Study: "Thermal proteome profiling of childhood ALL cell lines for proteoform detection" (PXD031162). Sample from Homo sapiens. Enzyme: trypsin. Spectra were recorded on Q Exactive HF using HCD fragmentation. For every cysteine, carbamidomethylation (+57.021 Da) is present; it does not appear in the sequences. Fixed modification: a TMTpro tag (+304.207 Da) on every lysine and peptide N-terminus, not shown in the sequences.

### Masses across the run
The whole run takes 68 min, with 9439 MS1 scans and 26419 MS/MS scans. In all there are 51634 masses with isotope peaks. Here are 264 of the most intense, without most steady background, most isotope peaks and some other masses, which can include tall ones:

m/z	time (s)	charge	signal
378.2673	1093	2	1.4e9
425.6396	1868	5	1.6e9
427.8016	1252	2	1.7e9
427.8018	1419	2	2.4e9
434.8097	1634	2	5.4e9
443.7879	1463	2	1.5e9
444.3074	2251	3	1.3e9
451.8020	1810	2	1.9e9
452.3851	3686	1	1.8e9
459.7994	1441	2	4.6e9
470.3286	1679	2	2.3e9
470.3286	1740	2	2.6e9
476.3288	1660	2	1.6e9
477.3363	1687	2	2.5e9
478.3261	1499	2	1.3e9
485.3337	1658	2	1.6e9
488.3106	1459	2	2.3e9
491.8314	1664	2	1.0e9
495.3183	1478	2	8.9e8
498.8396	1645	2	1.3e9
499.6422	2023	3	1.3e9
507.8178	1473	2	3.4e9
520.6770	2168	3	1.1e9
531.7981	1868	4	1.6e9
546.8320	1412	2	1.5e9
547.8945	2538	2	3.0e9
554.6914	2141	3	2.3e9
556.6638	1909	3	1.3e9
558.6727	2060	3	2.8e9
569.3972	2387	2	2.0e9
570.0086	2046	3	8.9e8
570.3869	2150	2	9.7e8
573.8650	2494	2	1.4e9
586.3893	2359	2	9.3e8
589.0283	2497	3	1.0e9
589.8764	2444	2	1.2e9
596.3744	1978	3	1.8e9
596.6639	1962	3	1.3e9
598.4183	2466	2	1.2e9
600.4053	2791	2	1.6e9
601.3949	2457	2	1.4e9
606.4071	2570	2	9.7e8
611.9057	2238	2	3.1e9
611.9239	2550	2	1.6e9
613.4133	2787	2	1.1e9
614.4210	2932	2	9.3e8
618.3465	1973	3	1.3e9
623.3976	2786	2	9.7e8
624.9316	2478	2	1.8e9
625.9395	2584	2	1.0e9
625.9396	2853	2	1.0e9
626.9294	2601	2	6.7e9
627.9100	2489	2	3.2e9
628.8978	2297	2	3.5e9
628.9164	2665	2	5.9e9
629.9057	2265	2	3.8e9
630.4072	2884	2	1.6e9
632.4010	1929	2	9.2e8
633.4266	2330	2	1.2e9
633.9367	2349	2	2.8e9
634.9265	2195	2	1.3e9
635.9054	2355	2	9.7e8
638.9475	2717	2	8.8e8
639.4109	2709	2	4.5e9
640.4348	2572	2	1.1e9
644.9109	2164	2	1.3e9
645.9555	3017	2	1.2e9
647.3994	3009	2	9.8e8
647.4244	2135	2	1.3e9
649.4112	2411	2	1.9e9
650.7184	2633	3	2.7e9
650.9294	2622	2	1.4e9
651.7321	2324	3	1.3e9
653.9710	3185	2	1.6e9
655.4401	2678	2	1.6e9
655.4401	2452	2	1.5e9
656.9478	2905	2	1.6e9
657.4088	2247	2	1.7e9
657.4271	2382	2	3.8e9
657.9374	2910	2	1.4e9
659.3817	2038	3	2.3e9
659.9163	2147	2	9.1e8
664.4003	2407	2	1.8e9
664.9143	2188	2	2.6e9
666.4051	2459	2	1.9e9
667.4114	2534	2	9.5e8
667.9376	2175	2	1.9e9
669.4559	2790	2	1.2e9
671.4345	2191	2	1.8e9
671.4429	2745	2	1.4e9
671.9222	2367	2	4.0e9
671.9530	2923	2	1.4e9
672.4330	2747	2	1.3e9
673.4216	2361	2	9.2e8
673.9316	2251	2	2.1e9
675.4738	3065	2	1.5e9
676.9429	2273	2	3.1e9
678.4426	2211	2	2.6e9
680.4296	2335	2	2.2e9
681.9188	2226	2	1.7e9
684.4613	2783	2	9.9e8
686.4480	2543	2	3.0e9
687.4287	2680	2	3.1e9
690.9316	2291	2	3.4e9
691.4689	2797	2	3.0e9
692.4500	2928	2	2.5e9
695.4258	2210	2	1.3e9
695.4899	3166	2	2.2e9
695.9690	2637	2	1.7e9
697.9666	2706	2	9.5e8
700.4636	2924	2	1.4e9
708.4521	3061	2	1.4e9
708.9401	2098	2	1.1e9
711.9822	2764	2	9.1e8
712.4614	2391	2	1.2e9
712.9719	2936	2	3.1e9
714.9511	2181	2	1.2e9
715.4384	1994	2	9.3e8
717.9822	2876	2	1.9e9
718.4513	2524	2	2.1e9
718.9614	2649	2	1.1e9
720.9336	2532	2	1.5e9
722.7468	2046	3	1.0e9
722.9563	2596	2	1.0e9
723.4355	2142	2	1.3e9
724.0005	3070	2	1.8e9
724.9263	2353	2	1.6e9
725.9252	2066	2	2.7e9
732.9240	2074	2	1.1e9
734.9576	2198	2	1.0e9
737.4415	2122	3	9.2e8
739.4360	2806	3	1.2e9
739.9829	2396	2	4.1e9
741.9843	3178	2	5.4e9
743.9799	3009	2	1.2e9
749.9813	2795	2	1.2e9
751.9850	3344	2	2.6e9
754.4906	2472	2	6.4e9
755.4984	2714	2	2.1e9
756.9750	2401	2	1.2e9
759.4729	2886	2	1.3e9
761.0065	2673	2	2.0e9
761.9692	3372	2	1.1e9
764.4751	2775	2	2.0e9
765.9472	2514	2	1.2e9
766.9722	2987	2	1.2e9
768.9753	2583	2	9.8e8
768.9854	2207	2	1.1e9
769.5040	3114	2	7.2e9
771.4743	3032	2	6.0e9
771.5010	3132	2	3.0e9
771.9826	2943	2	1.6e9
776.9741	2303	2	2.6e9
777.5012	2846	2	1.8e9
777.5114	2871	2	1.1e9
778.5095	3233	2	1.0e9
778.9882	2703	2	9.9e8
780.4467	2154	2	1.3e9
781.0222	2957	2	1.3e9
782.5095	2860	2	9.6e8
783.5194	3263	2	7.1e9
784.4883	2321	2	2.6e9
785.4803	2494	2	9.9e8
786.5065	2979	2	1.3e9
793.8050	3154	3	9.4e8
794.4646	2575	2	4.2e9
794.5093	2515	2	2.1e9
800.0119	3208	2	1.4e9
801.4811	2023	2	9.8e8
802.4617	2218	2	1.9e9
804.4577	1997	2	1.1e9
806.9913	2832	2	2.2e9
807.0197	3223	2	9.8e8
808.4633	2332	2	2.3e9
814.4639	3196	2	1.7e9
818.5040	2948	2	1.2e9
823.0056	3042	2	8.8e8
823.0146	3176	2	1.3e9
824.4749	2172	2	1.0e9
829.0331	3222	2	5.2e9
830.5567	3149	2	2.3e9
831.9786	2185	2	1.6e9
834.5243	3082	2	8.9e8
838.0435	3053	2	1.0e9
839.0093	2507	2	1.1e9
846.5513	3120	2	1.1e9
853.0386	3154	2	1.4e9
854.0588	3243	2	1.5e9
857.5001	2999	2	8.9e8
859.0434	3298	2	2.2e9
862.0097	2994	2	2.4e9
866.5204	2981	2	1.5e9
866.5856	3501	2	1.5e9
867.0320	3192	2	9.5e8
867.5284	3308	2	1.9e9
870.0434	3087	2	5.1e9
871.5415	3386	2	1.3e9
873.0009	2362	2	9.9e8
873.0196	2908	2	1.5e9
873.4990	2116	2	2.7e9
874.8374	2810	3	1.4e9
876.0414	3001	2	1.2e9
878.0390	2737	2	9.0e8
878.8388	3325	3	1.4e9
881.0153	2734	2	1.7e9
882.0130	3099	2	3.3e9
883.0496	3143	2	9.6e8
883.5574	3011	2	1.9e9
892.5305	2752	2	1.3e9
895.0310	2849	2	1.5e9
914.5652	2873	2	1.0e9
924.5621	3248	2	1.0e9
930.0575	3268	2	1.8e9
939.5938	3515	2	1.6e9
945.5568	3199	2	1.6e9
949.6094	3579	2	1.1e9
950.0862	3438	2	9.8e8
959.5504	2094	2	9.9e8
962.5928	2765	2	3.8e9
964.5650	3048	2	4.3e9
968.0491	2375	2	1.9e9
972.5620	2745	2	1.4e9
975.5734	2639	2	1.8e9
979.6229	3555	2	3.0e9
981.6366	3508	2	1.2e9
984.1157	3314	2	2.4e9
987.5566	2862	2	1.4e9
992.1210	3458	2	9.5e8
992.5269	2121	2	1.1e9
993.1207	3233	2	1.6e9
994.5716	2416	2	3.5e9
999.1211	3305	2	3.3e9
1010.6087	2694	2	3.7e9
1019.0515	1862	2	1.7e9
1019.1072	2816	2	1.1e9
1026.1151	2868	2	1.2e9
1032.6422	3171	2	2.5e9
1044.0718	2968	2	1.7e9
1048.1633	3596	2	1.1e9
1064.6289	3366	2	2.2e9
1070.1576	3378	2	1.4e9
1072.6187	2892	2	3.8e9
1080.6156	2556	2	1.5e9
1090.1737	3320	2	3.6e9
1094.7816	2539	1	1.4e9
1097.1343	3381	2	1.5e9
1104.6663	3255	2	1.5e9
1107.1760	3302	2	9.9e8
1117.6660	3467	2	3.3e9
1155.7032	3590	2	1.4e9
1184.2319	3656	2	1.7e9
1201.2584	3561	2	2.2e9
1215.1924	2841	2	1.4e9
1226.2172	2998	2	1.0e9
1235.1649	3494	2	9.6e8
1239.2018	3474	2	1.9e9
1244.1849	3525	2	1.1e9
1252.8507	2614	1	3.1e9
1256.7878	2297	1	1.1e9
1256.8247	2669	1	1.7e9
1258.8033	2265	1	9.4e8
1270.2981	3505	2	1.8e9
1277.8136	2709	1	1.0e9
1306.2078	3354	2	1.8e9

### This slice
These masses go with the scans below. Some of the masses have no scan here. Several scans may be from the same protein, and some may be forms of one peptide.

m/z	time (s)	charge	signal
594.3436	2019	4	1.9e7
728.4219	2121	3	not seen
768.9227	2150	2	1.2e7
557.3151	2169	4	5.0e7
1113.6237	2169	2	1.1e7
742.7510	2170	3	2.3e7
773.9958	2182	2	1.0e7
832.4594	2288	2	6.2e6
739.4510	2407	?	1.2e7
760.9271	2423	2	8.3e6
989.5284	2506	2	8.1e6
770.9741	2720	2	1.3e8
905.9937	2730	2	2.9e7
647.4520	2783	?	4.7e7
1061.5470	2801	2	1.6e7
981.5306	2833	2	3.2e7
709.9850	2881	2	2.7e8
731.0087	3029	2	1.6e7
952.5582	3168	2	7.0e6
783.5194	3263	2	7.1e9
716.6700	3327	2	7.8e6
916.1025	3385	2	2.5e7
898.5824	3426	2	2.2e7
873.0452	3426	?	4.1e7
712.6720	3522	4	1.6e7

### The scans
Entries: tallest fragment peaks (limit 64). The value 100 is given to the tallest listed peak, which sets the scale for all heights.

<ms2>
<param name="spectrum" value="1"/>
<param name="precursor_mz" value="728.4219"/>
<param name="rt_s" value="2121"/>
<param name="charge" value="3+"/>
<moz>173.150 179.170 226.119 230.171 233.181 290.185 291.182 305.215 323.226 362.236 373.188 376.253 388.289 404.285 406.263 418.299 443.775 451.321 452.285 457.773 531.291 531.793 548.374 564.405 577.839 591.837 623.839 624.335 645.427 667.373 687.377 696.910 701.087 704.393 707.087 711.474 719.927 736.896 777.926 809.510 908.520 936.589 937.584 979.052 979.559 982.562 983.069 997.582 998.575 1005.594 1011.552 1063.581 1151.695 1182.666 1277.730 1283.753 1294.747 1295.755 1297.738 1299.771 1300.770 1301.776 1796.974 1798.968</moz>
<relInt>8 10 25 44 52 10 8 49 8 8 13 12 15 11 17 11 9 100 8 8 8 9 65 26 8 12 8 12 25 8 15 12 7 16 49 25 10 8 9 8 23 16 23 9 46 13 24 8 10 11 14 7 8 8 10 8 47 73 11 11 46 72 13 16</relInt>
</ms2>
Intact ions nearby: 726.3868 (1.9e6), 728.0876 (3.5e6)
Peptide matches: no confident match

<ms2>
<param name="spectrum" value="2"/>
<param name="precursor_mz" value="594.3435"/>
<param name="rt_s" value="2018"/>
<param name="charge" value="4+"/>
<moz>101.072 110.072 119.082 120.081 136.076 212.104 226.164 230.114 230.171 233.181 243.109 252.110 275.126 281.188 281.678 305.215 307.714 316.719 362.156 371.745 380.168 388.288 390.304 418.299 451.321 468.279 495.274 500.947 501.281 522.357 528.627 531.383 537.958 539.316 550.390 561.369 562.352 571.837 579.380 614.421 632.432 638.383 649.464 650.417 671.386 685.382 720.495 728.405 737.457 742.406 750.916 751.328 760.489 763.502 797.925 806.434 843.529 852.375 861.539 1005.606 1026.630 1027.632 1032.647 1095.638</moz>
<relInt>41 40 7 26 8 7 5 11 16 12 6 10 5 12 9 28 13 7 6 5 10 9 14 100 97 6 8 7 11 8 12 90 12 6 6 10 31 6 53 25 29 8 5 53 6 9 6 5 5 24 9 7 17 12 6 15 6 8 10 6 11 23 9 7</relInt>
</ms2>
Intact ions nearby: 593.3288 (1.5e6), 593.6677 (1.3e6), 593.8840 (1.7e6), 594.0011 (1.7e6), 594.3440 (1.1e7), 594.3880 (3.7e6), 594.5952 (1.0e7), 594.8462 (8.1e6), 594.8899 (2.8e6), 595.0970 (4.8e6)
Peptide matches:
1. LITQTFSHHNQLAQK (99%)
From: Nuclear migration protein nudC (NUDC, Q9Y266)
Fragment annotation: 451.321: y1 | 226.164: y1(2+) | 579.380: y2 | 650.417: y3 | 763.502: y4 | 1005.606: y6 | 571.837: y7(2+) | 418.299: b1 | 531.383: b2 | 632.432: b3 | 760.489: b4 | 861.539: b5 | 1095.638: b7 | 685.382: b9(2+) | 742.406: b10(2+) | 495.274: b10(3+) | 806.434: b11(2+) | 537.958: b11(3+) | 561.369: y2-H2O | 562.352: y2-NH3 | 281.678: y2-NH3(2+) | 614.421: b3-H2O | 843.529: b5-H2O | 797.925: b11-NH3(2+) | 390.304: a1 | 212.104: int(TQ-H2O) | 230.114: int(TQ) | 243.109: int(NQ) | 252.110: int(HN) | 275.126: int(HH) | 362.156: int(SHH) | 380.168: int(HNQ) | 101.072: Q immonium | 110.072: H immonium | 120.081: F immonium | 305.215: whole tag

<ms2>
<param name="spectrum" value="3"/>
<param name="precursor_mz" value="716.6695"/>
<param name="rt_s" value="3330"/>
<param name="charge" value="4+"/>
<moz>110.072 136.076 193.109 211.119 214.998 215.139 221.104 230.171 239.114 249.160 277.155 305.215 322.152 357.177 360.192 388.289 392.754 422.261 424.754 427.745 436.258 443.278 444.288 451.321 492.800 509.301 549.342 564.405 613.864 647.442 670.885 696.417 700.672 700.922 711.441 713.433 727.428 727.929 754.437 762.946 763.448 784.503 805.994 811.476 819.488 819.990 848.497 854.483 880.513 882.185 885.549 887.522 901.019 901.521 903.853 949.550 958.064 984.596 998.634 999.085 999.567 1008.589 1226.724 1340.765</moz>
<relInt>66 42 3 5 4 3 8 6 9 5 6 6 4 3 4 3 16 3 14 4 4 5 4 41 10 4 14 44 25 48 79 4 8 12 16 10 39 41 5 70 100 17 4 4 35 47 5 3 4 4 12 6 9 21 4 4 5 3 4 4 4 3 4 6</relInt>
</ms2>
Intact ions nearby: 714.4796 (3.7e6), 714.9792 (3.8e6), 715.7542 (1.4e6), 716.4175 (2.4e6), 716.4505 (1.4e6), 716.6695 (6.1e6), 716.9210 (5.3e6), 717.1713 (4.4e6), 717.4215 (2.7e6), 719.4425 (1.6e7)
Peptide matches:
1. RPNQALLENIALYLTHM[+15.9949]LK isolated at M+1 (99%)
From: Cysteine--tRNA ligase, cytoplasmic (CARS1, P49589)
Fragment annotation: 451.321: y1 | 564.405: y2 | 711.441: y3 | 848.497: y4 | 424.754: y4(2+) | 949.550: y5 | 436.258: b5(2+) | 984.596: b6 | 492.800: b6(2+) | 549.342: b7(2+) | 1226.724: b8 | 613.864: b8(2+) | 1340.765: b9 | 670.885: b9(2+) | 727.428: b10(2+) | 762.946: b11(2+) | 819.488: b12(2+) | 901.019: b13(2+) | 647.442: y3-CH4SO | 784.503: y4-CH4SO | 392.754: y4-CH4SO(2+) | 885.549: y5-CH4SO | 998.634: y6-CH4SO | 854.483: b5-NH3 | 427.745: b5-NH3(2+) | 754.437: b11-NH3(2+) | 999.085: b15-H2O(2+) | 999.567: b15-NH3(2+) | 211.119: int(TH-CO) | 215.139: int(LT) | 221.104: int(TH-H2O) | 239.114: int(TH) | 249.160: int(LY-CO) | 277.155: int(LY) | 357.177: int(LEN) | 110.072: H immonium | 136.076: Y immonium | 305.215: whole tag | 727.929: b10(2+) isotope | 763.448: b11(2+) isotope | 819.990: b12(2+) isotope | 901.521: b13(2+) isotope

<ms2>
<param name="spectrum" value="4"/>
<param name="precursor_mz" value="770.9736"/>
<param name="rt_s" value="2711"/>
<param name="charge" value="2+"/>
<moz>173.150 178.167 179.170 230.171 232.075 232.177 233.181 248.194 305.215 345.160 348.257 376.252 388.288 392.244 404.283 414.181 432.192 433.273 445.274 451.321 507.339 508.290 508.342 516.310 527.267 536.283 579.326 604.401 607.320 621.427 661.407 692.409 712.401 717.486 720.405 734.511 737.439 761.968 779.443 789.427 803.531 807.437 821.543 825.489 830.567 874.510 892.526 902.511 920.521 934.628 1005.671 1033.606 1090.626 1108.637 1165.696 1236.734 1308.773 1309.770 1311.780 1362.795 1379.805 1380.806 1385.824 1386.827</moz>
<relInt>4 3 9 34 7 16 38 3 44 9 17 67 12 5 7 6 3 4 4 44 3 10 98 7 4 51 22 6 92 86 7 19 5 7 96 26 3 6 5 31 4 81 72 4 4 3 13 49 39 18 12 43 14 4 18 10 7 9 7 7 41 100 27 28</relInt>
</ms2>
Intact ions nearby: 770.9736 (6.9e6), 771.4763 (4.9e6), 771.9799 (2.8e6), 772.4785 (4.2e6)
Peptide matches:
1. ACAISILGK (99%)
From: L-lactate dehydrogenase B chain (LDHB, P07195)
Fragment annotation: 451.321: y1 | 508.342: y2 | 621.427: y3 | 734.511: y4 | 821.543: y5 | 934.628: y6 | 1005.671: y7 | 1165.696: y8 | 376.252: b1 | 536.283: b2 | 607.320: b3 | 720.405: b4 | 807.437: b5 | 920.521: b6 | 1033.606: b7 | 1090.626: b8 | 604.401: y3-NH3 | 717.486: y4-NH3 | 803.531: y5-H2O | 789.427: b5-H2O | 902.511: b6-H2O | 348.257: a1 | 508.290: a2 | 579.326: a3 | 692.409: a4 | 779.443: a5 | 892.526: a6 | 761.968: precursor-H2O(2+) | 232.075: int(CA) | 345.160: int(CAI) | 432.192: int(CAIS) | 305.215: whole tag

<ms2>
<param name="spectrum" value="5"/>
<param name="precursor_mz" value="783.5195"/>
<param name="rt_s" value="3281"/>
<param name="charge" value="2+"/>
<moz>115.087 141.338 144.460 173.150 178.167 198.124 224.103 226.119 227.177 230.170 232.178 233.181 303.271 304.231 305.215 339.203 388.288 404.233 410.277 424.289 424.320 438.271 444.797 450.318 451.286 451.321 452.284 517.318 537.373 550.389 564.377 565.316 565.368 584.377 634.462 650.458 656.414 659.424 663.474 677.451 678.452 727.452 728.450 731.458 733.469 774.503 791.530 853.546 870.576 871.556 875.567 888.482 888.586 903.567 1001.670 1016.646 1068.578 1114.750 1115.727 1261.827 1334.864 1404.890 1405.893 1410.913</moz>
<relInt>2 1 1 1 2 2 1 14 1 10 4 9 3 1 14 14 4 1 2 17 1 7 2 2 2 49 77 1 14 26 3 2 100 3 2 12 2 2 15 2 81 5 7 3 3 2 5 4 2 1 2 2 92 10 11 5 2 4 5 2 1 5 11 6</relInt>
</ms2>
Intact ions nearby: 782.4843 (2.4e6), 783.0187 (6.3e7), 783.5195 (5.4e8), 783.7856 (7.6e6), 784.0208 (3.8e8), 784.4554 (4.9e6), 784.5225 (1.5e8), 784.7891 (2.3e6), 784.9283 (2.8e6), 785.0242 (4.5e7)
Peptide matches:
1. FIIPQIVK (99%)
From: L-lactate dehydrogenase B chain (LDHB, P07195)
Fragment annotation: 451.321: y1 | 550.389: y2 | 663.474: y3 | 791.530: y4 | 888.586: y5 | 444.797: y5(2+) | 1001.670: y6 | 1114.750: y7 | 452.284: b1 | 565.368: b2 | 678.452: b3 | 903.567: b5 | 1016.646: b6 | 1115.727: b7 | 871.556: y5-NH3 | 424.289: a1 | 537.373: a2 | 650.458: a3 | 875.567: a5 | 198.124: int(PQ-CO) | 226.119: int(PQ) | 227.177: int(II) | 339.203: int(IPQ) | 438.271: int(PQIV) | 305.215: whole tag

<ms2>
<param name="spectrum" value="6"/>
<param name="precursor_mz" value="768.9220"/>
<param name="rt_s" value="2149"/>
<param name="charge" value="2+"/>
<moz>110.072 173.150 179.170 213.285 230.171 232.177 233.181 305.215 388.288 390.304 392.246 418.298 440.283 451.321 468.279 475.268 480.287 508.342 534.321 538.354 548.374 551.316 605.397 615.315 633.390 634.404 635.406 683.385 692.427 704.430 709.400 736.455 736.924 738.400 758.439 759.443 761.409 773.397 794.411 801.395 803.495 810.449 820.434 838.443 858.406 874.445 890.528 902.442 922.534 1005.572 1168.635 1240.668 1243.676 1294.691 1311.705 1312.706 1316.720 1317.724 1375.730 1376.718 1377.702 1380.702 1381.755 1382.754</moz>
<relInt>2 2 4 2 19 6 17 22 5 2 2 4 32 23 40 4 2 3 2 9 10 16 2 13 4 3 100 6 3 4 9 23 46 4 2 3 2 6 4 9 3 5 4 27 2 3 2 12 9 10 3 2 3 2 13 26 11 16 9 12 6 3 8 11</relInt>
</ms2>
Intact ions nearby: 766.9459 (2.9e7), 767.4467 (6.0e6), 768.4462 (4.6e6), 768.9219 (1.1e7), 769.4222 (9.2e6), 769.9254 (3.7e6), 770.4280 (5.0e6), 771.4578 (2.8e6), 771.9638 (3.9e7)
Peptide matches:
1. YM[+15.9949]WTPSK (99%)
From: PHD finger protein 3 (PHF3, Q92576)
Fragment annotation: 451.321: y1 | 538.354: y2 | 635.406: y3 | 736.455: y4 | 922.534: y5 | 468.279: b1 | 615.315: b2 | 801.395: b3 | 902.442: b4 | 1005.572: y6-CH4SO | 551.316: b2-CH4SO | 838.443: b4-CH4SO | 440.283: a1 | 773.397: a3 | 874.445: a4 | 736.924: precursor-CH4SO(2+) | 305.215: whole tag

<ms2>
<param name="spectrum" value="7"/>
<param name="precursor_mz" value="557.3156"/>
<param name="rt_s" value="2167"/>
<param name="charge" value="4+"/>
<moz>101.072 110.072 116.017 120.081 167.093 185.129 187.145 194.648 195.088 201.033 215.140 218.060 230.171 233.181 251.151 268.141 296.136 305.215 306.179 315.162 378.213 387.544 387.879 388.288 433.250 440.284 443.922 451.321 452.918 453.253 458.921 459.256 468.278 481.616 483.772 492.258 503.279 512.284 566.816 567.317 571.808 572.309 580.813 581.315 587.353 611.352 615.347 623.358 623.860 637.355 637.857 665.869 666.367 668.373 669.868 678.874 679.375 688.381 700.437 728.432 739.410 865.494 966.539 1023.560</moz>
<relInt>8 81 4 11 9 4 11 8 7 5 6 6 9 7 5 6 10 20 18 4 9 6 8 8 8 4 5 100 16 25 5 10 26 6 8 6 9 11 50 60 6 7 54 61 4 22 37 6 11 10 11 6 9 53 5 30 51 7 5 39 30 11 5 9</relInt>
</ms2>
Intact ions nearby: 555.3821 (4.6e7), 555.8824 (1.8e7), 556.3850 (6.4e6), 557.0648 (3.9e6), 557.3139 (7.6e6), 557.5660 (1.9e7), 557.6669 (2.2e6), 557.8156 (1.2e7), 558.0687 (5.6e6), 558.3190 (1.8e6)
Peptide matches:
1. YFLHTGHLTIAGCK (99%)
From: Cysteine--tRNA ligase, cytoplasmic (CARS1, P49589)
Fragment annotation: 451.321: y1 | 611.352: y2 | 306.179: y2(2+) | 668.373: y3 | 739.410: y4 | 468.278: b1 | 615.347: b2 | 728.432: b3 | 865.494: b4 | 433.250: b4(2+) | 966.539: b5 | 483.772: b5(2+) | 1023.560: b6 | 512.284: b6(2+) | 580.813: b7(2+) | 387.544: b7(3+) | 637.355: b8(2+) | 458.921: b9(3+) | 503.279: b6-H2O(2+) | 571.808: b7-H2O(2+) | 678.874: b9-H2O(2+) | 440.284: a1 | 587.353: a2 | 700.437: a3 | 167.093: int(GH-CO) | 185.129: int(IA) | 187.145: int(LT-CO) | 195.088: int(GH) | 215.140: int(LT) | 218.060: int(GC) | 251.151: int(LH) | 296.136: int(HTG) | 110.072: H immonium | 120.081: F immonium | 305.215: whole tag | 387.879: b7(3+) isotope | 572.309: b7-H2O(2+) isotope | 581.315: b7(2+) isotope | 637.857: b8(2+) isotope | 679.375: b9-H2O(2+) isotope

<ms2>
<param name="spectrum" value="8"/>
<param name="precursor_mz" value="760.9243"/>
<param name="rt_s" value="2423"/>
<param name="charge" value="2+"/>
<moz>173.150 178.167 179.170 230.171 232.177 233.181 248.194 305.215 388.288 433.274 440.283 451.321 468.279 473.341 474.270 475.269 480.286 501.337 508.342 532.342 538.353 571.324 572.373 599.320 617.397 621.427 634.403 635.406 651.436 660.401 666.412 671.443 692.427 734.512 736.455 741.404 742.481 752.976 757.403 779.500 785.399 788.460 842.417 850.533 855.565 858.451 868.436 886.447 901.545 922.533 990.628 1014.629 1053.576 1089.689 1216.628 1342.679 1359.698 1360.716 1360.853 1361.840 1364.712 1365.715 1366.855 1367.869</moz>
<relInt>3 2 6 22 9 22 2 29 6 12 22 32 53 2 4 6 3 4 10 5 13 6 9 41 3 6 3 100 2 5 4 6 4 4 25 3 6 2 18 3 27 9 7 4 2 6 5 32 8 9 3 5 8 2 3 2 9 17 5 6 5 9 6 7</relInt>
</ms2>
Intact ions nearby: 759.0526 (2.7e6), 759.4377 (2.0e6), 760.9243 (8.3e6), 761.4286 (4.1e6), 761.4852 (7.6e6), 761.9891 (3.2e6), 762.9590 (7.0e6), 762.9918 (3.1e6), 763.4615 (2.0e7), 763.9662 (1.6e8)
Compared with scan 6, the neutral mass is about 16.00 Da lighter. Recurring here: scan 6's b1, y1, y2, y3, y4 and y5. Moved by the same mass: scan 6's b2 to 599.320, b3 to 785.399, b4 to 886.447.
Peptide matches:
1. YMWTPSK (99%)
From: PHD finger protein 3 (PHF3, Q92576)
Fragment annotation: 451.321: y1 | 538.353: y2 | 635.406: y3 | 736.455: y4 | 922.533: y5 | 1053.576: y6 | 468.279: b1 | 599.320: b2 | 785.399: b3 | 886.447: b4 | 617.397: y3-H2O | 868.436: b4-H2O | 440.283: a1 | 571.324: a2 | 757.403: a3 | 858.451: a4 | 305.215: whole tag

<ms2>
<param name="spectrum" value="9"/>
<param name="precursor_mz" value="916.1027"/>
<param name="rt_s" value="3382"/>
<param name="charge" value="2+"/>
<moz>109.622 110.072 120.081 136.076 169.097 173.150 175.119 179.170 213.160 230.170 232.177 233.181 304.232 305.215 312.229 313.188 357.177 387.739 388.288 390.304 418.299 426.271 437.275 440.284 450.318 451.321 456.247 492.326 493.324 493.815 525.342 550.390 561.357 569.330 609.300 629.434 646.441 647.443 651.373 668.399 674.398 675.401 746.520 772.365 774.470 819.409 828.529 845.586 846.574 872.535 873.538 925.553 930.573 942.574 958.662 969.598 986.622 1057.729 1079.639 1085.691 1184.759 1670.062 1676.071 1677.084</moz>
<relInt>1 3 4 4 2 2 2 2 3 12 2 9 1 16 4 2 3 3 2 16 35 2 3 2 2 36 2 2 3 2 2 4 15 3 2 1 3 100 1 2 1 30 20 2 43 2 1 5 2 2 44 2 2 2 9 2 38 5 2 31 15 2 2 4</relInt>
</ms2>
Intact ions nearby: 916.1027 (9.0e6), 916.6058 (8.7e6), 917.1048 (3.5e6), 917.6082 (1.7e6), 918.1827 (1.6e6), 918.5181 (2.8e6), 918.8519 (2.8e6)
Peptide matches:
1. IE[+14.0157]NVVLVVPVK (90%)
From: Xaa-Pro aminopeptidase 1 (XPNPEP1, Q9NQW7)
Fragment annotation: 451.321: y1 | 550.390: y2 | 647.443: y3 | 845.586: y5 | 958.662: y6 | 1057.729: y7 | 418.299: b1 | 561.357: b2 | 675.401: b3 | 774.470: b4 | 873.538: b5 | 986.622: b6 | 1085.691: b7 | 1184.759: b8 | 629.434: y3-H2O | 969.598: b6-NH3 | 390.304: a1 | 213.160: int(VL) | 312.229: int(VVL) | 313.188: int(NVV) | 357.177: int(E[+14.0157]NV) | 426.271: int(NVVL) | 456.247: int(E[+14.0157]NVV) | 305.215: whole tag

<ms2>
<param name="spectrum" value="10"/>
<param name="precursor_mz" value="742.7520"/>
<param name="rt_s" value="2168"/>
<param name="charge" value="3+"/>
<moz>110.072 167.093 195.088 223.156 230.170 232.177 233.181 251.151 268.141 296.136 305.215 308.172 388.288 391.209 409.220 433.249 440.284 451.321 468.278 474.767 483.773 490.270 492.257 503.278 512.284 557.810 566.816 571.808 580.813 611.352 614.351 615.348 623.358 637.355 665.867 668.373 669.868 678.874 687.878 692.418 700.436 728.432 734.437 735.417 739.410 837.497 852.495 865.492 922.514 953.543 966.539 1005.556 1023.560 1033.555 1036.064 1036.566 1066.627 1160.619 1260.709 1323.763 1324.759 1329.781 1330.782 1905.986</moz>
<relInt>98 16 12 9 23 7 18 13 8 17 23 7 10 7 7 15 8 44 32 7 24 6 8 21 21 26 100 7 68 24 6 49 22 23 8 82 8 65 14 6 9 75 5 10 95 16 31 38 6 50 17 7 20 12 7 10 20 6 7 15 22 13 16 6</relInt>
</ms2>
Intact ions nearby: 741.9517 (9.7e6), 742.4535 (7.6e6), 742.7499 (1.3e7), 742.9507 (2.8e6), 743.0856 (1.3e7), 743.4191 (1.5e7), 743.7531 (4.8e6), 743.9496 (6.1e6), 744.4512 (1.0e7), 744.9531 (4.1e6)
Same neutral mass as scan 7, at another charge and at about the same time. Recurring here: scan 7's b6, b6(2+), b7(2+), b8(2+), y1, y2, y3 and y4.
Peptide matches:
1. YFLHTGHLTIAGCK (99%)
From: Cysteine--tRNA ligase, cytoplasmic (CARS1, P49589)
Fragment annotation: 451.321: y1 | 611.352: y2 | 668.373: y3 | 739.410: y4 | 852.495: y5 | 953.543: y6 | 1066.627: y7 | 1260.709: y9 | 468.278: b1 | 615.348: b2 | 728.432: b3 | 865.492: b4 | 433.249: b4(2+) | 966.539: b5 | 483.773: b5(2+) | 1023.560: b6 | 512.284: b6(2+) | 1160.619: b7 | 580.813: b7(2+) | 637.355: b8(2+) | 687.878: b9(2+) | 474.767: b5-H2O(2+) | 1005.556: b6-H2O | 503.278: b6-H2O(2+) | 571.808: b7-H2O(2+) | 678.874: b9-H2O(2+) | 735.417: b10-H2O(2+) | 440.284: a1 | 700.436: a3 | 837.497: a4 | 167.093: int(GH-CO) | 195.088: int(GH) | 223.156: int(LH-CO) | 251.151: int(LH) | 296.136: int(HTG) | 308.172: int(GHL) | 409.220: int(LHTG) | 110.072: H immonium | 305.215: whole tag

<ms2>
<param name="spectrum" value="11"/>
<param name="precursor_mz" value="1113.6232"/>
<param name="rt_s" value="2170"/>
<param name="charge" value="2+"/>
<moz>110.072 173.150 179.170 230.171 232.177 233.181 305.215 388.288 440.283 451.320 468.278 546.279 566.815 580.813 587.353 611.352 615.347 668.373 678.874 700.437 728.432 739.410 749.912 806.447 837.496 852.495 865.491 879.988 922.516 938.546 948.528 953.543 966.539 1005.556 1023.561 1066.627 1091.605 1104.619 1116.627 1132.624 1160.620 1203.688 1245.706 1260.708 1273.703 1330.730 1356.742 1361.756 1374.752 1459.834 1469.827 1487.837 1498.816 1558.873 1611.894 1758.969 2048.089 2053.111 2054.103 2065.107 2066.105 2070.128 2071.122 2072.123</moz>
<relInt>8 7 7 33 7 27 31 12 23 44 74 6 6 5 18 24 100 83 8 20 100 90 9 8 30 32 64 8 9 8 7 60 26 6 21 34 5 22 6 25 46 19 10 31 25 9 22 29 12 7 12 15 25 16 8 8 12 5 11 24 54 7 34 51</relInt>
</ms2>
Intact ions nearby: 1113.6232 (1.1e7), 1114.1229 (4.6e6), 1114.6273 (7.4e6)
The same neutral mass as scan 7, at another charge and at about the same time. Shared peaks include scan 7's b4, b5, b6, b7(2+), y1, y2, y3 and y4.
Peptide matches:
1. YFLHTGHLTIAGCK (99%)
From: Cysteine--tRNA ligase, cytoplasmic (CARS1, P49589)
Fragment annotation: 451.320: y1 | 611.352: y2 | 668.373: y3 | 739.410: y4 | 852.495: y5 | 953.543: y6 | 1066.627: y7 | 1203.688: y8 | 1260.708: y9 | 1361.756: y10 | 1498.816: y11 | 749.912: y11(2+) | 1611.894: y12 | 806.447: y12(2+) | 1758.969: y13 | 879.988: y13(2+) | 468.278: b1 | 615.347: b2 | 728.432: b3 | 865.491: b4 | 966.539: b5 | 1023.561: b6 | 1160.620: b7 | 580.813: b7(2+) | 1273.703: b8 | 1374.752: b9 | 1487.837: b10 | 1558.873: b11 | 948.528: b5-H2O | 1005.556: b6-H2O | 1356.742: b9-H2O | 678.874: b9-H2O(2+) | 1469.827: b10-H2O | 440.283: a1 | 587.353: a2 | 700.437: a3 | 837.496: a4 | 938.546: a5 | 1132.624: a7 | 1245.706: a8 | 1459.834: a10 | 1104.619: precursor-H2O(2+) | 110.072: H immonium | 305.215: whole tag

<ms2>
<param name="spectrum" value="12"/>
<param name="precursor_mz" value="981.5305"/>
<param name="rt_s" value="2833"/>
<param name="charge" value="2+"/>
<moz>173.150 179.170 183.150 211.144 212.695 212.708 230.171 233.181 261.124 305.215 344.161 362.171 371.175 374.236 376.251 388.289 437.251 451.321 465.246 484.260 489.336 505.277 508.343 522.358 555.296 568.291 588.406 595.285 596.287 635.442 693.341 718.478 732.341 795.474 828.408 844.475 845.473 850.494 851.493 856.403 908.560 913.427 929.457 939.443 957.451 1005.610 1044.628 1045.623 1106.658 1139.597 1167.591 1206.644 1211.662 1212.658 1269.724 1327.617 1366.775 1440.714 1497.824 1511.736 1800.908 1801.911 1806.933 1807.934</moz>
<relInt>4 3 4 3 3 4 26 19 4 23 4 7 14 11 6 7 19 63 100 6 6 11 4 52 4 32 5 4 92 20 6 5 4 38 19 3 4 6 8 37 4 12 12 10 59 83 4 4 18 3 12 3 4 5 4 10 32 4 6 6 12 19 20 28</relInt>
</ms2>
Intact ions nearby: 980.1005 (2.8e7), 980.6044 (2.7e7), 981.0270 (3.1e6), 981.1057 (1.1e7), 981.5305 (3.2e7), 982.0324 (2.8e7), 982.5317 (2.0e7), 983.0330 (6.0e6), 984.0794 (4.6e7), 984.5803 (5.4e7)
Peptide matches:
1. CMPYTPICIAK (99%)
From: Xaa-Pro aminopeptidase 1 (XPNPEP1, Q9NQW7)
Fragment annotation: 451.321: y1 | 522.358: y2 | 635.442: y3 | 795.474: y4 | 908.560: y5 | 1005.610: y6 | 1106.658: y7 | 1269.724: y8 | 1366.775: y9 | 1497.824: y10 | 465.246: b1 | 596.287: b2 | 693.341: b3 | 856.403: b4 | 957.451: b5 | 1167.591: b7 | 1327.617: b8 | 1440.714: b9 | 1511.736: b10 | 939.443: b5-H2O | 437.251: a1 | 568.291: a2 | 828.408: a4 | 929.457: a5 | 1139.597: a7 | 183.150: int(PI-CO) | 211.144: int(PI) | 261.124: int(PY) | 344.161: int(PYT-H2O) | 362.171: int(PYT) | 371.175: int(PIC) | 484.260: int(PICI) | 555.296: int(PICIA) | 732.341: int(PYTPIC) | 305.215: whole tag

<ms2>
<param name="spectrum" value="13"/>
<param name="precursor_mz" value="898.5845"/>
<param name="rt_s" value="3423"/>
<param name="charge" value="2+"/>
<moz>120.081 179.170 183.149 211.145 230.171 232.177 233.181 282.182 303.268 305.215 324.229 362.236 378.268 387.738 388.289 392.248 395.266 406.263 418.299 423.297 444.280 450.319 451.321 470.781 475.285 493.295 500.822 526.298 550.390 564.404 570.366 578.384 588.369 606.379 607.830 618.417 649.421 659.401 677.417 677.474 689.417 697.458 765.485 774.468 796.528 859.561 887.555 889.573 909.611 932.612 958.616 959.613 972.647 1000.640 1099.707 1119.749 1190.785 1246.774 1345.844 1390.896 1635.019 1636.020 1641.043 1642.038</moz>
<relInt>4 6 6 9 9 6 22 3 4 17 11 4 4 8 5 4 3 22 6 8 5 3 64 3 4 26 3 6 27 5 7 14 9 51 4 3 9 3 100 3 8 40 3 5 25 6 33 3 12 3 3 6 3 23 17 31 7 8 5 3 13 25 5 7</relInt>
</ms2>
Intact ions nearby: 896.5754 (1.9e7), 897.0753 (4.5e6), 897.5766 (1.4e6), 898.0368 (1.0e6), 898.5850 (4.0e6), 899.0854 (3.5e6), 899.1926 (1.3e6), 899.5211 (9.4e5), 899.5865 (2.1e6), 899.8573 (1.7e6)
Peptide matches:
1. TSLAPIIVFVK (99%)
From: Voltage-dependent L-type calcium channel subunit beta-3 (CACNB3, P54284)
Fragment annotation: 451.321: y1 | 550.390: y2 | 697.458: y3 | 796.528: y4 | 909.611: y5 | 1119.749: y7 | 1190.785: y8 | 1390.896: y10 | 406.263: b1 | 493.295: b2 | 606.379: b3 | 677.417: b4 | 774.468: b5 | 887.555: b6 | 1000.640: b7 | 1099.707: b8 | 1246.774: b9 | 1345.844: b10 | 475.285: b2-H2O | 588.369: b3-H2O | 659.401: b4-H2O | 378.268: a1 | 578.384: a3 | 649.421: a4 | 859.561: a6 | 972.647: a7 | 889.573: precursor-H2O(2+) | 183.149: int(PI-CO) | 211.145: int(PI) | 282.182: int(LAP) | 324.229: int(PII) | 395.266: int(LAPI) | 423.297: int(PIIV) | 570.366: int(PIIVF) | 120.081: F immonium | 305.215: whole tag

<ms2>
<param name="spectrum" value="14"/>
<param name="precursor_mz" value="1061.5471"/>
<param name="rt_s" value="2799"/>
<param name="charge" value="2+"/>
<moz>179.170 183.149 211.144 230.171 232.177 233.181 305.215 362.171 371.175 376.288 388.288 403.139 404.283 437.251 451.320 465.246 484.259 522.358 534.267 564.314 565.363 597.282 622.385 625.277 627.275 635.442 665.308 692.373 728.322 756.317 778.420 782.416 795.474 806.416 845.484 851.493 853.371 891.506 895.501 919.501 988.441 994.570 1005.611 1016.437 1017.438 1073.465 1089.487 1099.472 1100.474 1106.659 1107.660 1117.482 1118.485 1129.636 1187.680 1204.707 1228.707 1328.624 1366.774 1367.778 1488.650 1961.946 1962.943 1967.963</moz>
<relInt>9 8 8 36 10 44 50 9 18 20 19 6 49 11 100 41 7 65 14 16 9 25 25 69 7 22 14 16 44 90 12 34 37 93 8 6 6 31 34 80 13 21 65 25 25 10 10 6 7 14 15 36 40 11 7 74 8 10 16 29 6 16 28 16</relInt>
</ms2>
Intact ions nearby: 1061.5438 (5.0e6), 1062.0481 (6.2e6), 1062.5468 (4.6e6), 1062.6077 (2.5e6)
Against scan 12, this peptide measures about 160.03 Da heavier. The peaks in common include scan 12's b1, y1, y2, y3, y4, y6, y7 and y9. Moved by the same mass: scan 12's b2 to 756.317 (b3 here), b3 to 853.371 (b4 here), b4 to 1016.437 (b5 here), b5 to 1117.482 (b6 here).
Peptide matches:
1. CCMPYTPICIAK (99%)
From: Xaa-Pro aminopeptidase 1 (XPNPEP1, Q9NQW7)
Fragment annotation: 451.320: y1 | 522.358: y2 | 635.442: y3 | 795.474: y4 | 1005.611: y6 | 1106.659: y7 | 1366.774: y9 | 465.246: b1 | 625.277: b2 | 756.317: b3 | 853.371: b4 | 1016.437: b5 | 1117.482: b6 | 1099.472: b6-H2O | 437.251: a1 | 597.282: a2 | 728.322: a3 | 988.441: a5 | 1089.487: a6 | 362.171: int(PYT) | 371.175: int(PIC) | 484.259: int(PICI) | 305.215: whole tag | 1017.438: b5 isotope | 1100.474: b6-H2O isotope | 1107.660: y7 isotope | 1118.485: b6 isotope

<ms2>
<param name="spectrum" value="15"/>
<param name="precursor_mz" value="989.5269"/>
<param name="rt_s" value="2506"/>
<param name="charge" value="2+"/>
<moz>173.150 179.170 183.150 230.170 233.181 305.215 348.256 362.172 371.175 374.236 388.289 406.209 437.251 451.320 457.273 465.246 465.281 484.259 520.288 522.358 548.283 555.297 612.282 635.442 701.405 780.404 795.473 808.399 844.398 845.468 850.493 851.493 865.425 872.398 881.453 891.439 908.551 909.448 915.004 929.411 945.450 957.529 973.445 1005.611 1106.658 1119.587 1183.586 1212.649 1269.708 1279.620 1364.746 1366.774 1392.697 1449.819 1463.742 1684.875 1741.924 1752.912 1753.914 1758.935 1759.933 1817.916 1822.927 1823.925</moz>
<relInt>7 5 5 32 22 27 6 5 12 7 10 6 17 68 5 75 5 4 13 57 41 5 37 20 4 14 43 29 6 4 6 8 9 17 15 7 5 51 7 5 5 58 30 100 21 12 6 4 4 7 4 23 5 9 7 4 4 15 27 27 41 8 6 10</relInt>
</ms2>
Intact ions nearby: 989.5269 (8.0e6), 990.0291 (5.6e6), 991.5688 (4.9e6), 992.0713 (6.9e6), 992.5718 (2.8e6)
Compared with scan 12, the neutral mass is about 15.99 Da heavier. Shared peaks include that scan's y1, y2, y3, y4, y5, y6, y7 and y9. Moved by the same mass: scan 12's b2 to 612.282, b4 to 872.398, b5 to 973.445, b7 to 1183.586.
Peptide matches:
1. CM[+15.9949]PYTPICIAK (99%)
From: Xaa-Pro aminopeptidase 1 (XPNPEP1, Q9NQW7)
Fragment annotation: 451.320: y1 | 522.358: y2 | 635.442: y3 | 795.473: y4 | 908.551: y5 | 1005.611: y6 | 1106.658: y7 | 1366.774: y9 | 465.246: b1 | 612.282: b2 | 872.398: b4 | 973.445: b5 | 1183.586: b7 | 1449.819: y10-CH4SO | 548.283: b2-CH4SO | 808.399: b4-CH4SO | 909.448: b5-CH4SO | 1119.587: b7-CH4SO | 1279.620: b8-CH4SO | 1392.697: b9-CH4SO | 1463.742: b10-CH4SO | 437.251: a1 | 844.398: a4 | 945.450: a5 | 957.529: precursor-CH4SO(2+) | 362.172: int(PYT) | 371.175: int(PIC) | 484.259: int(PICI) | 555.297: int(PICIA) | 305.215: whole tag

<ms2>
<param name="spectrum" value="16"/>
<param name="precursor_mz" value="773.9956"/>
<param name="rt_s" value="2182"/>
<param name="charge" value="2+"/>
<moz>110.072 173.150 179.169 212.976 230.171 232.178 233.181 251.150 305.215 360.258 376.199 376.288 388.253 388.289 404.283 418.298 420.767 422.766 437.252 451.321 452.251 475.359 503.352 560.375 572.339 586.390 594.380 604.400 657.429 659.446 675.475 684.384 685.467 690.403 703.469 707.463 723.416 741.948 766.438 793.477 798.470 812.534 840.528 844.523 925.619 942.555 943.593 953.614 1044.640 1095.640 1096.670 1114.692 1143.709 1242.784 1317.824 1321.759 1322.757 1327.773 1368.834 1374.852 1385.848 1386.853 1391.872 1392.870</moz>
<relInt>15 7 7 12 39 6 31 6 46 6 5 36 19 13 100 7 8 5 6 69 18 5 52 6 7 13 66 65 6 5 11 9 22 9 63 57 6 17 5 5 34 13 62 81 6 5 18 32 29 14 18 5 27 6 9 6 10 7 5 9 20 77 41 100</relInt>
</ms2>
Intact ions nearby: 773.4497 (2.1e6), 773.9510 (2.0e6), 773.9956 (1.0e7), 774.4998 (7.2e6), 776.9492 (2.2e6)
Peptide matches:
1. VVTVHLE[+14.0157]K (90%)
From: Nuclear migration protein nudC (NUDC, Q9Y266)
Fragment annotation: 451.321: y1 | 594.380: y2 | 707.463: y3 | 844.523: y4 | 422.766: y4(2+) | 943.593: y5 | 1044.640: y6 | 1143.709: y7 | 404.283: b1 | 503.352: b2 | 604.400: b3 | 703.469: b4 | 840.528: b5 | 420.767: b5(2+) | 953.614: b6 | 1096.670: b7 | 586.390: b3-H2O | 376.288: a1 | 475.359: a2 | 675.475: a4 | 812.534: a5 | 925.619: a6 | 251.150: int(HL) | 437.252: int(VTVH) | 110.072: H immonium | 305.215: whole tag

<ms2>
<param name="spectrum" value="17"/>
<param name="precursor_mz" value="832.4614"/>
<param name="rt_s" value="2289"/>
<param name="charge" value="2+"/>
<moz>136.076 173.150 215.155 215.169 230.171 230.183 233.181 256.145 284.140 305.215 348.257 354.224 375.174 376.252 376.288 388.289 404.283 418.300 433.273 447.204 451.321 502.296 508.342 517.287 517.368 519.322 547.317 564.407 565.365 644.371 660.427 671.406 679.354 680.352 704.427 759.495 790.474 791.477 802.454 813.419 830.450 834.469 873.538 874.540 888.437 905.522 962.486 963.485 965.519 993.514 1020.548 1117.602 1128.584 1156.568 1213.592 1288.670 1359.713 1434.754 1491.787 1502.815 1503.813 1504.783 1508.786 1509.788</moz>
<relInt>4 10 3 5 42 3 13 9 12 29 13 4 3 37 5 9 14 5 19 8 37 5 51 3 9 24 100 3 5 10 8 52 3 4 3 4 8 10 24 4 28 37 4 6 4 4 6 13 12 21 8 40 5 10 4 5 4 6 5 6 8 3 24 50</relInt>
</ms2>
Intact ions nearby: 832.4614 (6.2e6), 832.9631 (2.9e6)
Peptide matches:
1. AGNPWYYGK (99%)
From: SH2/SH3 adapter protein NCK1 (NCK1, P16333)
Fragment annotation: 451.321: y1 | 508.342: y2 | 671.406: y3 | 834.469: y4 | 1020.548: y5 | 1117.602: y6 | 1288.670: y8 | 376.252: b1 | 433.273: b2 | 547.317: b3 | 644.371: b4 | 830.450: b5 | 993.514: b6 | 1156.568: b7 | 1213.592: b8 | 813.419: b5-NH3 | 348.257: a1 | 519.322: a3 | 802.454: a5 | 965.519: a6 | 1128.584: a7 | 256.145: int(PW-CO) | 284.140: int(PW) | 447.204: int(PWY) | 136.076: Y immonium | 305.215: whole tag

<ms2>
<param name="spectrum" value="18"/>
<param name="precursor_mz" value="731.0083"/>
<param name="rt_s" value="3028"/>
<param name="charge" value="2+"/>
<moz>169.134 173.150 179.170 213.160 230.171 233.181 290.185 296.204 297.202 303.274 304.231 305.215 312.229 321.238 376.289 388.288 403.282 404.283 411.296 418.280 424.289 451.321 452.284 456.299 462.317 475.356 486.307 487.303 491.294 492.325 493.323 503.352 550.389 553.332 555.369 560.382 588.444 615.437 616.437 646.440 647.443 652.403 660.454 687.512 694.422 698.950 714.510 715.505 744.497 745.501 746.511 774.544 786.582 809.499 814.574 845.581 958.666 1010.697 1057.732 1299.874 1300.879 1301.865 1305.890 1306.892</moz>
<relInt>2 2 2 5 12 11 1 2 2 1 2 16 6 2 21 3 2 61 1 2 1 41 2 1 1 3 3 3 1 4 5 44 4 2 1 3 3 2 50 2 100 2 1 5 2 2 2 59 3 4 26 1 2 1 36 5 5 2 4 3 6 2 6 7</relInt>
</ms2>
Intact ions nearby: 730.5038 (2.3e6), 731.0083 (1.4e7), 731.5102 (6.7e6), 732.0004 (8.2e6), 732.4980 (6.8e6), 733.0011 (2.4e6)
Compared with scan 9, this peptide measures about 370.19 Da lighter. Recurring here: that scan's y1, y2, y3, y5, y6 and y7. Moved by the same mass: scan 9's b4 to 404.283 (b1 here), b5 to 503.352 (b2 here), b6 to 616.437 (b3 here), b7 to 715.505 (b4 here), b8 to 814.574 (b5 here).
Peptide matches:
1. VVLVVPVK (99%)
From: Xaa-Pro aminopeptidase 1 (XPNPEP1, Q9NQW7)
Fragment annotation: 451.321: y1 | 550.389: y2 | 647.443: y3 | 746.511: y4 | 845.581: y5 | 958.666: y6 | 1057.732: y7 | 404.283: b1 | 503.352: b2 | 616.437: b3 | 715.505: b4 | 814.574: b5 | 1010.697: b7 | 376.289: a1 | 475.356: a2 | 588.444: a3 | 687.512: a4 | 786.582: a5 | 213.160: int(VL) | 312.229: int(VLV) | 411.296: int(VLVV) | 305.215: whole tag

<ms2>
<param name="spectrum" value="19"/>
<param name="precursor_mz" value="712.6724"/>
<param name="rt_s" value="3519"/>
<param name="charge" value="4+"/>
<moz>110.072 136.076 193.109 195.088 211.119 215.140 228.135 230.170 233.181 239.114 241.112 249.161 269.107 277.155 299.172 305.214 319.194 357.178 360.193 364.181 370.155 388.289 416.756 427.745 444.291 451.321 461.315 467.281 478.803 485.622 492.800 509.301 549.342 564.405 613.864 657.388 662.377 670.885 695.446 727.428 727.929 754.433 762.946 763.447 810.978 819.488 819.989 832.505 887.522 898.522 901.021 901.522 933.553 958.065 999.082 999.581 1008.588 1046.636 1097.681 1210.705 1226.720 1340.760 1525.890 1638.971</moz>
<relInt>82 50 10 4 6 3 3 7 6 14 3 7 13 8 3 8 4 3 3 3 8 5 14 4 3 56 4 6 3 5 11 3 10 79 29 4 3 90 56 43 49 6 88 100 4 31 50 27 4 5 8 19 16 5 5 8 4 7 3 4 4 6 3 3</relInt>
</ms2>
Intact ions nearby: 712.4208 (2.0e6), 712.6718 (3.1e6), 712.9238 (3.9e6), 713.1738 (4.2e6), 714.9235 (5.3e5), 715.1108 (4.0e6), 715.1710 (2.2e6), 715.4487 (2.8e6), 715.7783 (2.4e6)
Peptide matches:
1. RPNQALLENIALYLTHMLK isolated at M+1 (99%)
From: Cysteine--tRNA ligase, cytoplasmic (CARS1, P49589)
Fragment annotation: 451.321: y1 | 564.405: y2 | 695.446: y3 | 832.505: y4 | 416.756: y4(2+) | 933.553: y5 | 467.281: y5(2+) | 1046.636: y6 | 810.978: y11(2+) | 461.315: b1 | 492.800: b6(2+) | 1097.681: b7 | 549.342: b7(2+) | 1226.720: b8 | 613.864: b8(2+) | 1340.760: b9 | 670.885: b9(2+) | 727.428: b10(2+) | 762.946: b11(2+) | 819.488: b12(2+) | 901.021: b13(2+) | 427.745: b5-NH3(2+) | 662.377: b9-NH3(2+) | 754.433: b11-NH3(2+) | 999.082: b15-H2O(2+) | 999.581: b15-NH3(2+) | 211.119: int(TH-CO) | 215.140: int(LT) | 228.135: int(NI) | 239.114: int(TH) | 241.112: int(HM-CO) | 249.161: int(LY-CO) | 269.107: int(HM) | 277.155: int(LY) | 299.172: int(NIA) | 357.178: int(LEN) | 370.155: int(THM) | 110.072: H immonium | 136.076: Y immonium | 305.214: whole tag | 727.929: b10(2+) isotope | 763.447: b11(2+) isotope | 819.989: b12(2+) isotope | 901.522: b13(2+) isotope

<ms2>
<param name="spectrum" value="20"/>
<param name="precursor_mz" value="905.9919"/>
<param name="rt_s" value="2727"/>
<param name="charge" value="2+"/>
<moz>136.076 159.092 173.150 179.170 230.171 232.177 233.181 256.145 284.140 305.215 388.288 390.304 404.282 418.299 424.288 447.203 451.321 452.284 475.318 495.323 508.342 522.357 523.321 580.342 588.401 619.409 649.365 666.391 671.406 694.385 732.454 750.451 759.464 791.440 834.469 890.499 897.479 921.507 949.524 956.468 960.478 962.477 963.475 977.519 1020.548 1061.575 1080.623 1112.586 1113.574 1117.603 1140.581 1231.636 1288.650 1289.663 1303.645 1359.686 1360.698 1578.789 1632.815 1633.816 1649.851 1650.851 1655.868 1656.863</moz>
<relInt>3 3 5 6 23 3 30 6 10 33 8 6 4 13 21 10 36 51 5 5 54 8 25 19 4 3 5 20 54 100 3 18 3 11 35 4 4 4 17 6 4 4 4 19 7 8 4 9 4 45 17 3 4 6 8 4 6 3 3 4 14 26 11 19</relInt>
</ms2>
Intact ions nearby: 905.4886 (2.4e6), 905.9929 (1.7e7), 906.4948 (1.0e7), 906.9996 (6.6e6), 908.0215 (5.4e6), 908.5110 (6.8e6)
Compared with scan 17, this peptide measures about 147.06 Da heavier. Recurring here: that scan's y1, y2, y3, y4, y5 and y6. Moved by the same mass: scan 17's b1 to 523.321 (b2 here), b2 to 580.342 (b3 here), b3 to 694.385 (b4 here), b4 to 791.440 (b5 here), b5 to 977.519 (b6 here).
Peptide matches:
1. FAGNPWYYGK (99%)
From: SH2/SH3 adapter protein NCK1 (NCK1, P16333)
Fragment annotation: 451.321: y1 | 508.342: y2 | 671.406: y3 | 834.469: y4 | 1020.548: y5 | 1117.603: y6 | 1231.636: y7 | 452.284: b1 | 523.321: b2 | 580.342: b3 | 694.385: b4 | 791.440: b5 | 977.519: b6 | 1140.581: b7 | 1303.645: b8 | 424.288: a1 | 495.323: a2 | 666.391: a4 | 949.524: a6 | 1112.586: a7 | 897.479: precursor-NH3(2+) | 256.145: int(PW-CO) | 284.140: int(PW) | 447.203: int(PWY) | 136.076: Y immonium | 159.092: W immonium | 305.215: whole tag

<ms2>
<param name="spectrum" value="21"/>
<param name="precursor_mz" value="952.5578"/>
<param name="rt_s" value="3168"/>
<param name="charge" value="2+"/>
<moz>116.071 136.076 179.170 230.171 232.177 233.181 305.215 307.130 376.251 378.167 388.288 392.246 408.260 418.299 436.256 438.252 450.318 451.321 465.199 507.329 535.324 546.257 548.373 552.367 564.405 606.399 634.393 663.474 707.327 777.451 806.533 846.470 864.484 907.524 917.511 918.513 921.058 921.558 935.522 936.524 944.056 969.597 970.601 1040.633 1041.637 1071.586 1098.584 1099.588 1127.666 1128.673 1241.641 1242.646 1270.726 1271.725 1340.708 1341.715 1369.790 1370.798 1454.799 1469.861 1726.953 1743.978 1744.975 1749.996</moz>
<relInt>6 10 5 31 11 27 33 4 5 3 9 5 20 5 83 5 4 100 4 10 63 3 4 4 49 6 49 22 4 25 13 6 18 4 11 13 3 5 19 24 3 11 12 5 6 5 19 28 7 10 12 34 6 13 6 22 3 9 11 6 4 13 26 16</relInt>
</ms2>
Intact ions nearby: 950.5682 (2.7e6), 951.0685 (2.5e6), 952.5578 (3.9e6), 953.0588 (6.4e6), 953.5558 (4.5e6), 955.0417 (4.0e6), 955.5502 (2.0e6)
Peptide matches:
1. MVVE[+14.0157]SAYE[+14.0157]VIK (90%)
From: L-lactate dehydrogenase B chain (LDHB, P07195)
Fragment annotation: 451.321: y1 | 564.405: y2 | 663.474: y3 | 806.533: y4 | 969.597: y5 | 1040.633: y6 | 1127.666: y7 | 1270.726: y8 | 1369.790: y9 | 436.256: b1 | 535.324: b2 | 634.393: b3 | 777.451: b4 | 864.484: b5 | 935.522: b6 | 1098.584: b7 | 1241.641: b8 | 1340.708: b9 | 846.470: b5-H2O | 917.511: b6-H2O | 408.260: a1 | 507.329: a2 | 606.399: a3 | 907.524: a6 | 307.130: int(YE[+14.0157]) | 378.167: int(AYE[+14.0157]) | 465.199: int(E[+14.0157]SAY) | 136.076: Y immonium | 305.215: whole tag | 970.601: y5 isotope | 1041.637: y6 isotope

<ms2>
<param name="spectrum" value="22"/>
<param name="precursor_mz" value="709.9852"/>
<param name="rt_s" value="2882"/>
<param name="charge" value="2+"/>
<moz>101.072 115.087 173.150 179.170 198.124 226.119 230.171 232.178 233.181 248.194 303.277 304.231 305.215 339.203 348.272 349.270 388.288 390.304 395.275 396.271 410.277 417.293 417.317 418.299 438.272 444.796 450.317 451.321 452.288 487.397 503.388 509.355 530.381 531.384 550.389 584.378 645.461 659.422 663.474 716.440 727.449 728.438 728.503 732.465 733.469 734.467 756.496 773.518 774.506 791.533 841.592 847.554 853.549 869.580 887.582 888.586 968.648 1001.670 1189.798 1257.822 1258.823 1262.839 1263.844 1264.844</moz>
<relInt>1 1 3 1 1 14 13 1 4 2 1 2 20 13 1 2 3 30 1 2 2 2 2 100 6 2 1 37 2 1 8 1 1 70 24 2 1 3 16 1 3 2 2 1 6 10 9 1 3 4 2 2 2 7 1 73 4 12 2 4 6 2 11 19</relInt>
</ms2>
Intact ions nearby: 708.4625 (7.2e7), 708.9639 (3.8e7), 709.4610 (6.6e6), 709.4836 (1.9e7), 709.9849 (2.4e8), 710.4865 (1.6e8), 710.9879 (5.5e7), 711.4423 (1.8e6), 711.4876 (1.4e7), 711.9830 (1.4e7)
Against scan 5, the neutral mass is about 147.07 Da lighter. The peaks in common include that scan's y1, y2, y3, y4, y5, y5(2+) and y6. Shifted by that mass: scan 5's b2 to 418.299 (b1 here), b3 to 531.384 (b2 here), b5 to 756.496 (b4 here), b6 to 869.580 (b5 here), b7 to 968.648 (b6 here).
Peptide matches:
1. IIPQIVK (99%)
From: L-lactate dehydrogenase B chain (LDHB, P07195)
Fragment annotation: 451.321: y1 | 550.389: y2 | 663.474: y3 | 791.533: y4 | 396.271: y4(2+) | 888.586: y5 | 444.796: y5(2+) | 1001.670: y6 | 418.299: b1 | 531.384: b2 | 756.496: b4 | 869.580: b5 | 968.648: b6 | 645.461: y3-H2O | 773.518: y4-H2O | 774.506: y4-NH3 | 390.304: a1 | 503.388: a2 | 728.503: a4 | 198.124: int(PQ-CO) | 226.119: int(PQ) | 339.203: int(IPQ) | 438.272: int(PQIV) | 452.288: int(IPQI) | 101.072: Q immonium | 305.215: whole tag

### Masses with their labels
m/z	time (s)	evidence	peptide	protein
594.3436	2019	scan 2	LITQTFSHHNQLAQK	NUDC
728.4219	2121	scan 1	not assigned	-
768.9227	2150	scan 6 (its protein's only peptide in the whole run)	YM[+15.9949]WTPSK	PHF3 (rests on one peptide)
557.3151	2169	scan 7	YFLHTGHLTIAGCK	CARS1
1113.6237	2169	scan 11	YFLHTGHLTIAGCK	CARS1
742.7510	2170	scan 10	YFLHTGHLTIAGCK	CARS1
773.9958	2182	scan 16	VVTVHLE[+14.0157]K	NUDC
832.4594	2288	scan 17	AGNPWYYGK	NCK1
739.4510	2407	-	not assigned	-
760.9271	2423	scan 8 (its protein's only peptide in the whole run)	YMWTPSK	PHF3 (rests on one peptide)
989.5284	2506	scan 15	CM[+15.9949]PYTPICIAK	XPNPEP1
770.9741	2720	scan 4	ACAISILGK	LDHB
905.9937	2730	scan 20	FAGNPWYYGK	NCK1
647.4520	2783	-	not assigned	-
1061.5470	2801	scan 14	CCMPYTPICIAK	XPNPEP1
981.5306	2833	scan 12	CMPYTPICIAK	XPNPEP1
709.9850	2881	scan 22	IIPQIVK	LDHB
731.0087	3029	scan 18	VVLVVPVK	XPNPEP1
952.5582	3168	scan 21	MVVE[+14.0157]SAYE[+14.0157]VIK	LDHB
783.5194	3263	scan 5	FIIPQIVK	LDHB
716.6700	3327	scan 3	RPNQALLENIALYLTHM[+15.9949]LK isolated at M+1	CARS1
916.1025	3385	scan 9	IE[+14.0157]NVVLVVPVK	XPNPEP1
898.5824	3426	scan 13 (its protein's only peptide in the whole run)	TSLAPIIVFVK	CACNB3 (rests on one peptide)
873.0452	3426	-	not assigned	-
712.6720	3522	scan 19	RPNQALLENIALYLTHMLK isolated at M+1	CARS1

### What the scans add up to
- Scans 2 and 16: 2 peptides of Nuclear migration protein nudC (NUDC, Q9Y266). These scans cover residues 54-68 and 240-247 of its 331 residues.
- Scans 3, 7, 10, 11 and 19: 2 peptides of Cysteine--tRNA ligase, cytoplasmic (CARS1, P49589). These scans cover residues 393-406 and 538-556 of its 748 residues.
- Scans 4, 5, 21 and 22: 4 peptides of L-lactate dehydrogenase B chain (LDHB, P07195). These scans cover residues 35-43, 120-127 and 234-244 of its 334 residues.
- Scans 9, 12, 14, 15 and 18: 4 peptides of Xaa-Pro aminopeptidase 1 (XPNPEP1, Q9NQW7). These scans cover residues 308-319 and 536-546 of its 623 residues.
- Scans 17 and 20: 2 peptides of SH2/SH3 adapter protein NCK1 (NCK1, P16333). These scans cover residues 277-286 of its 377 residues.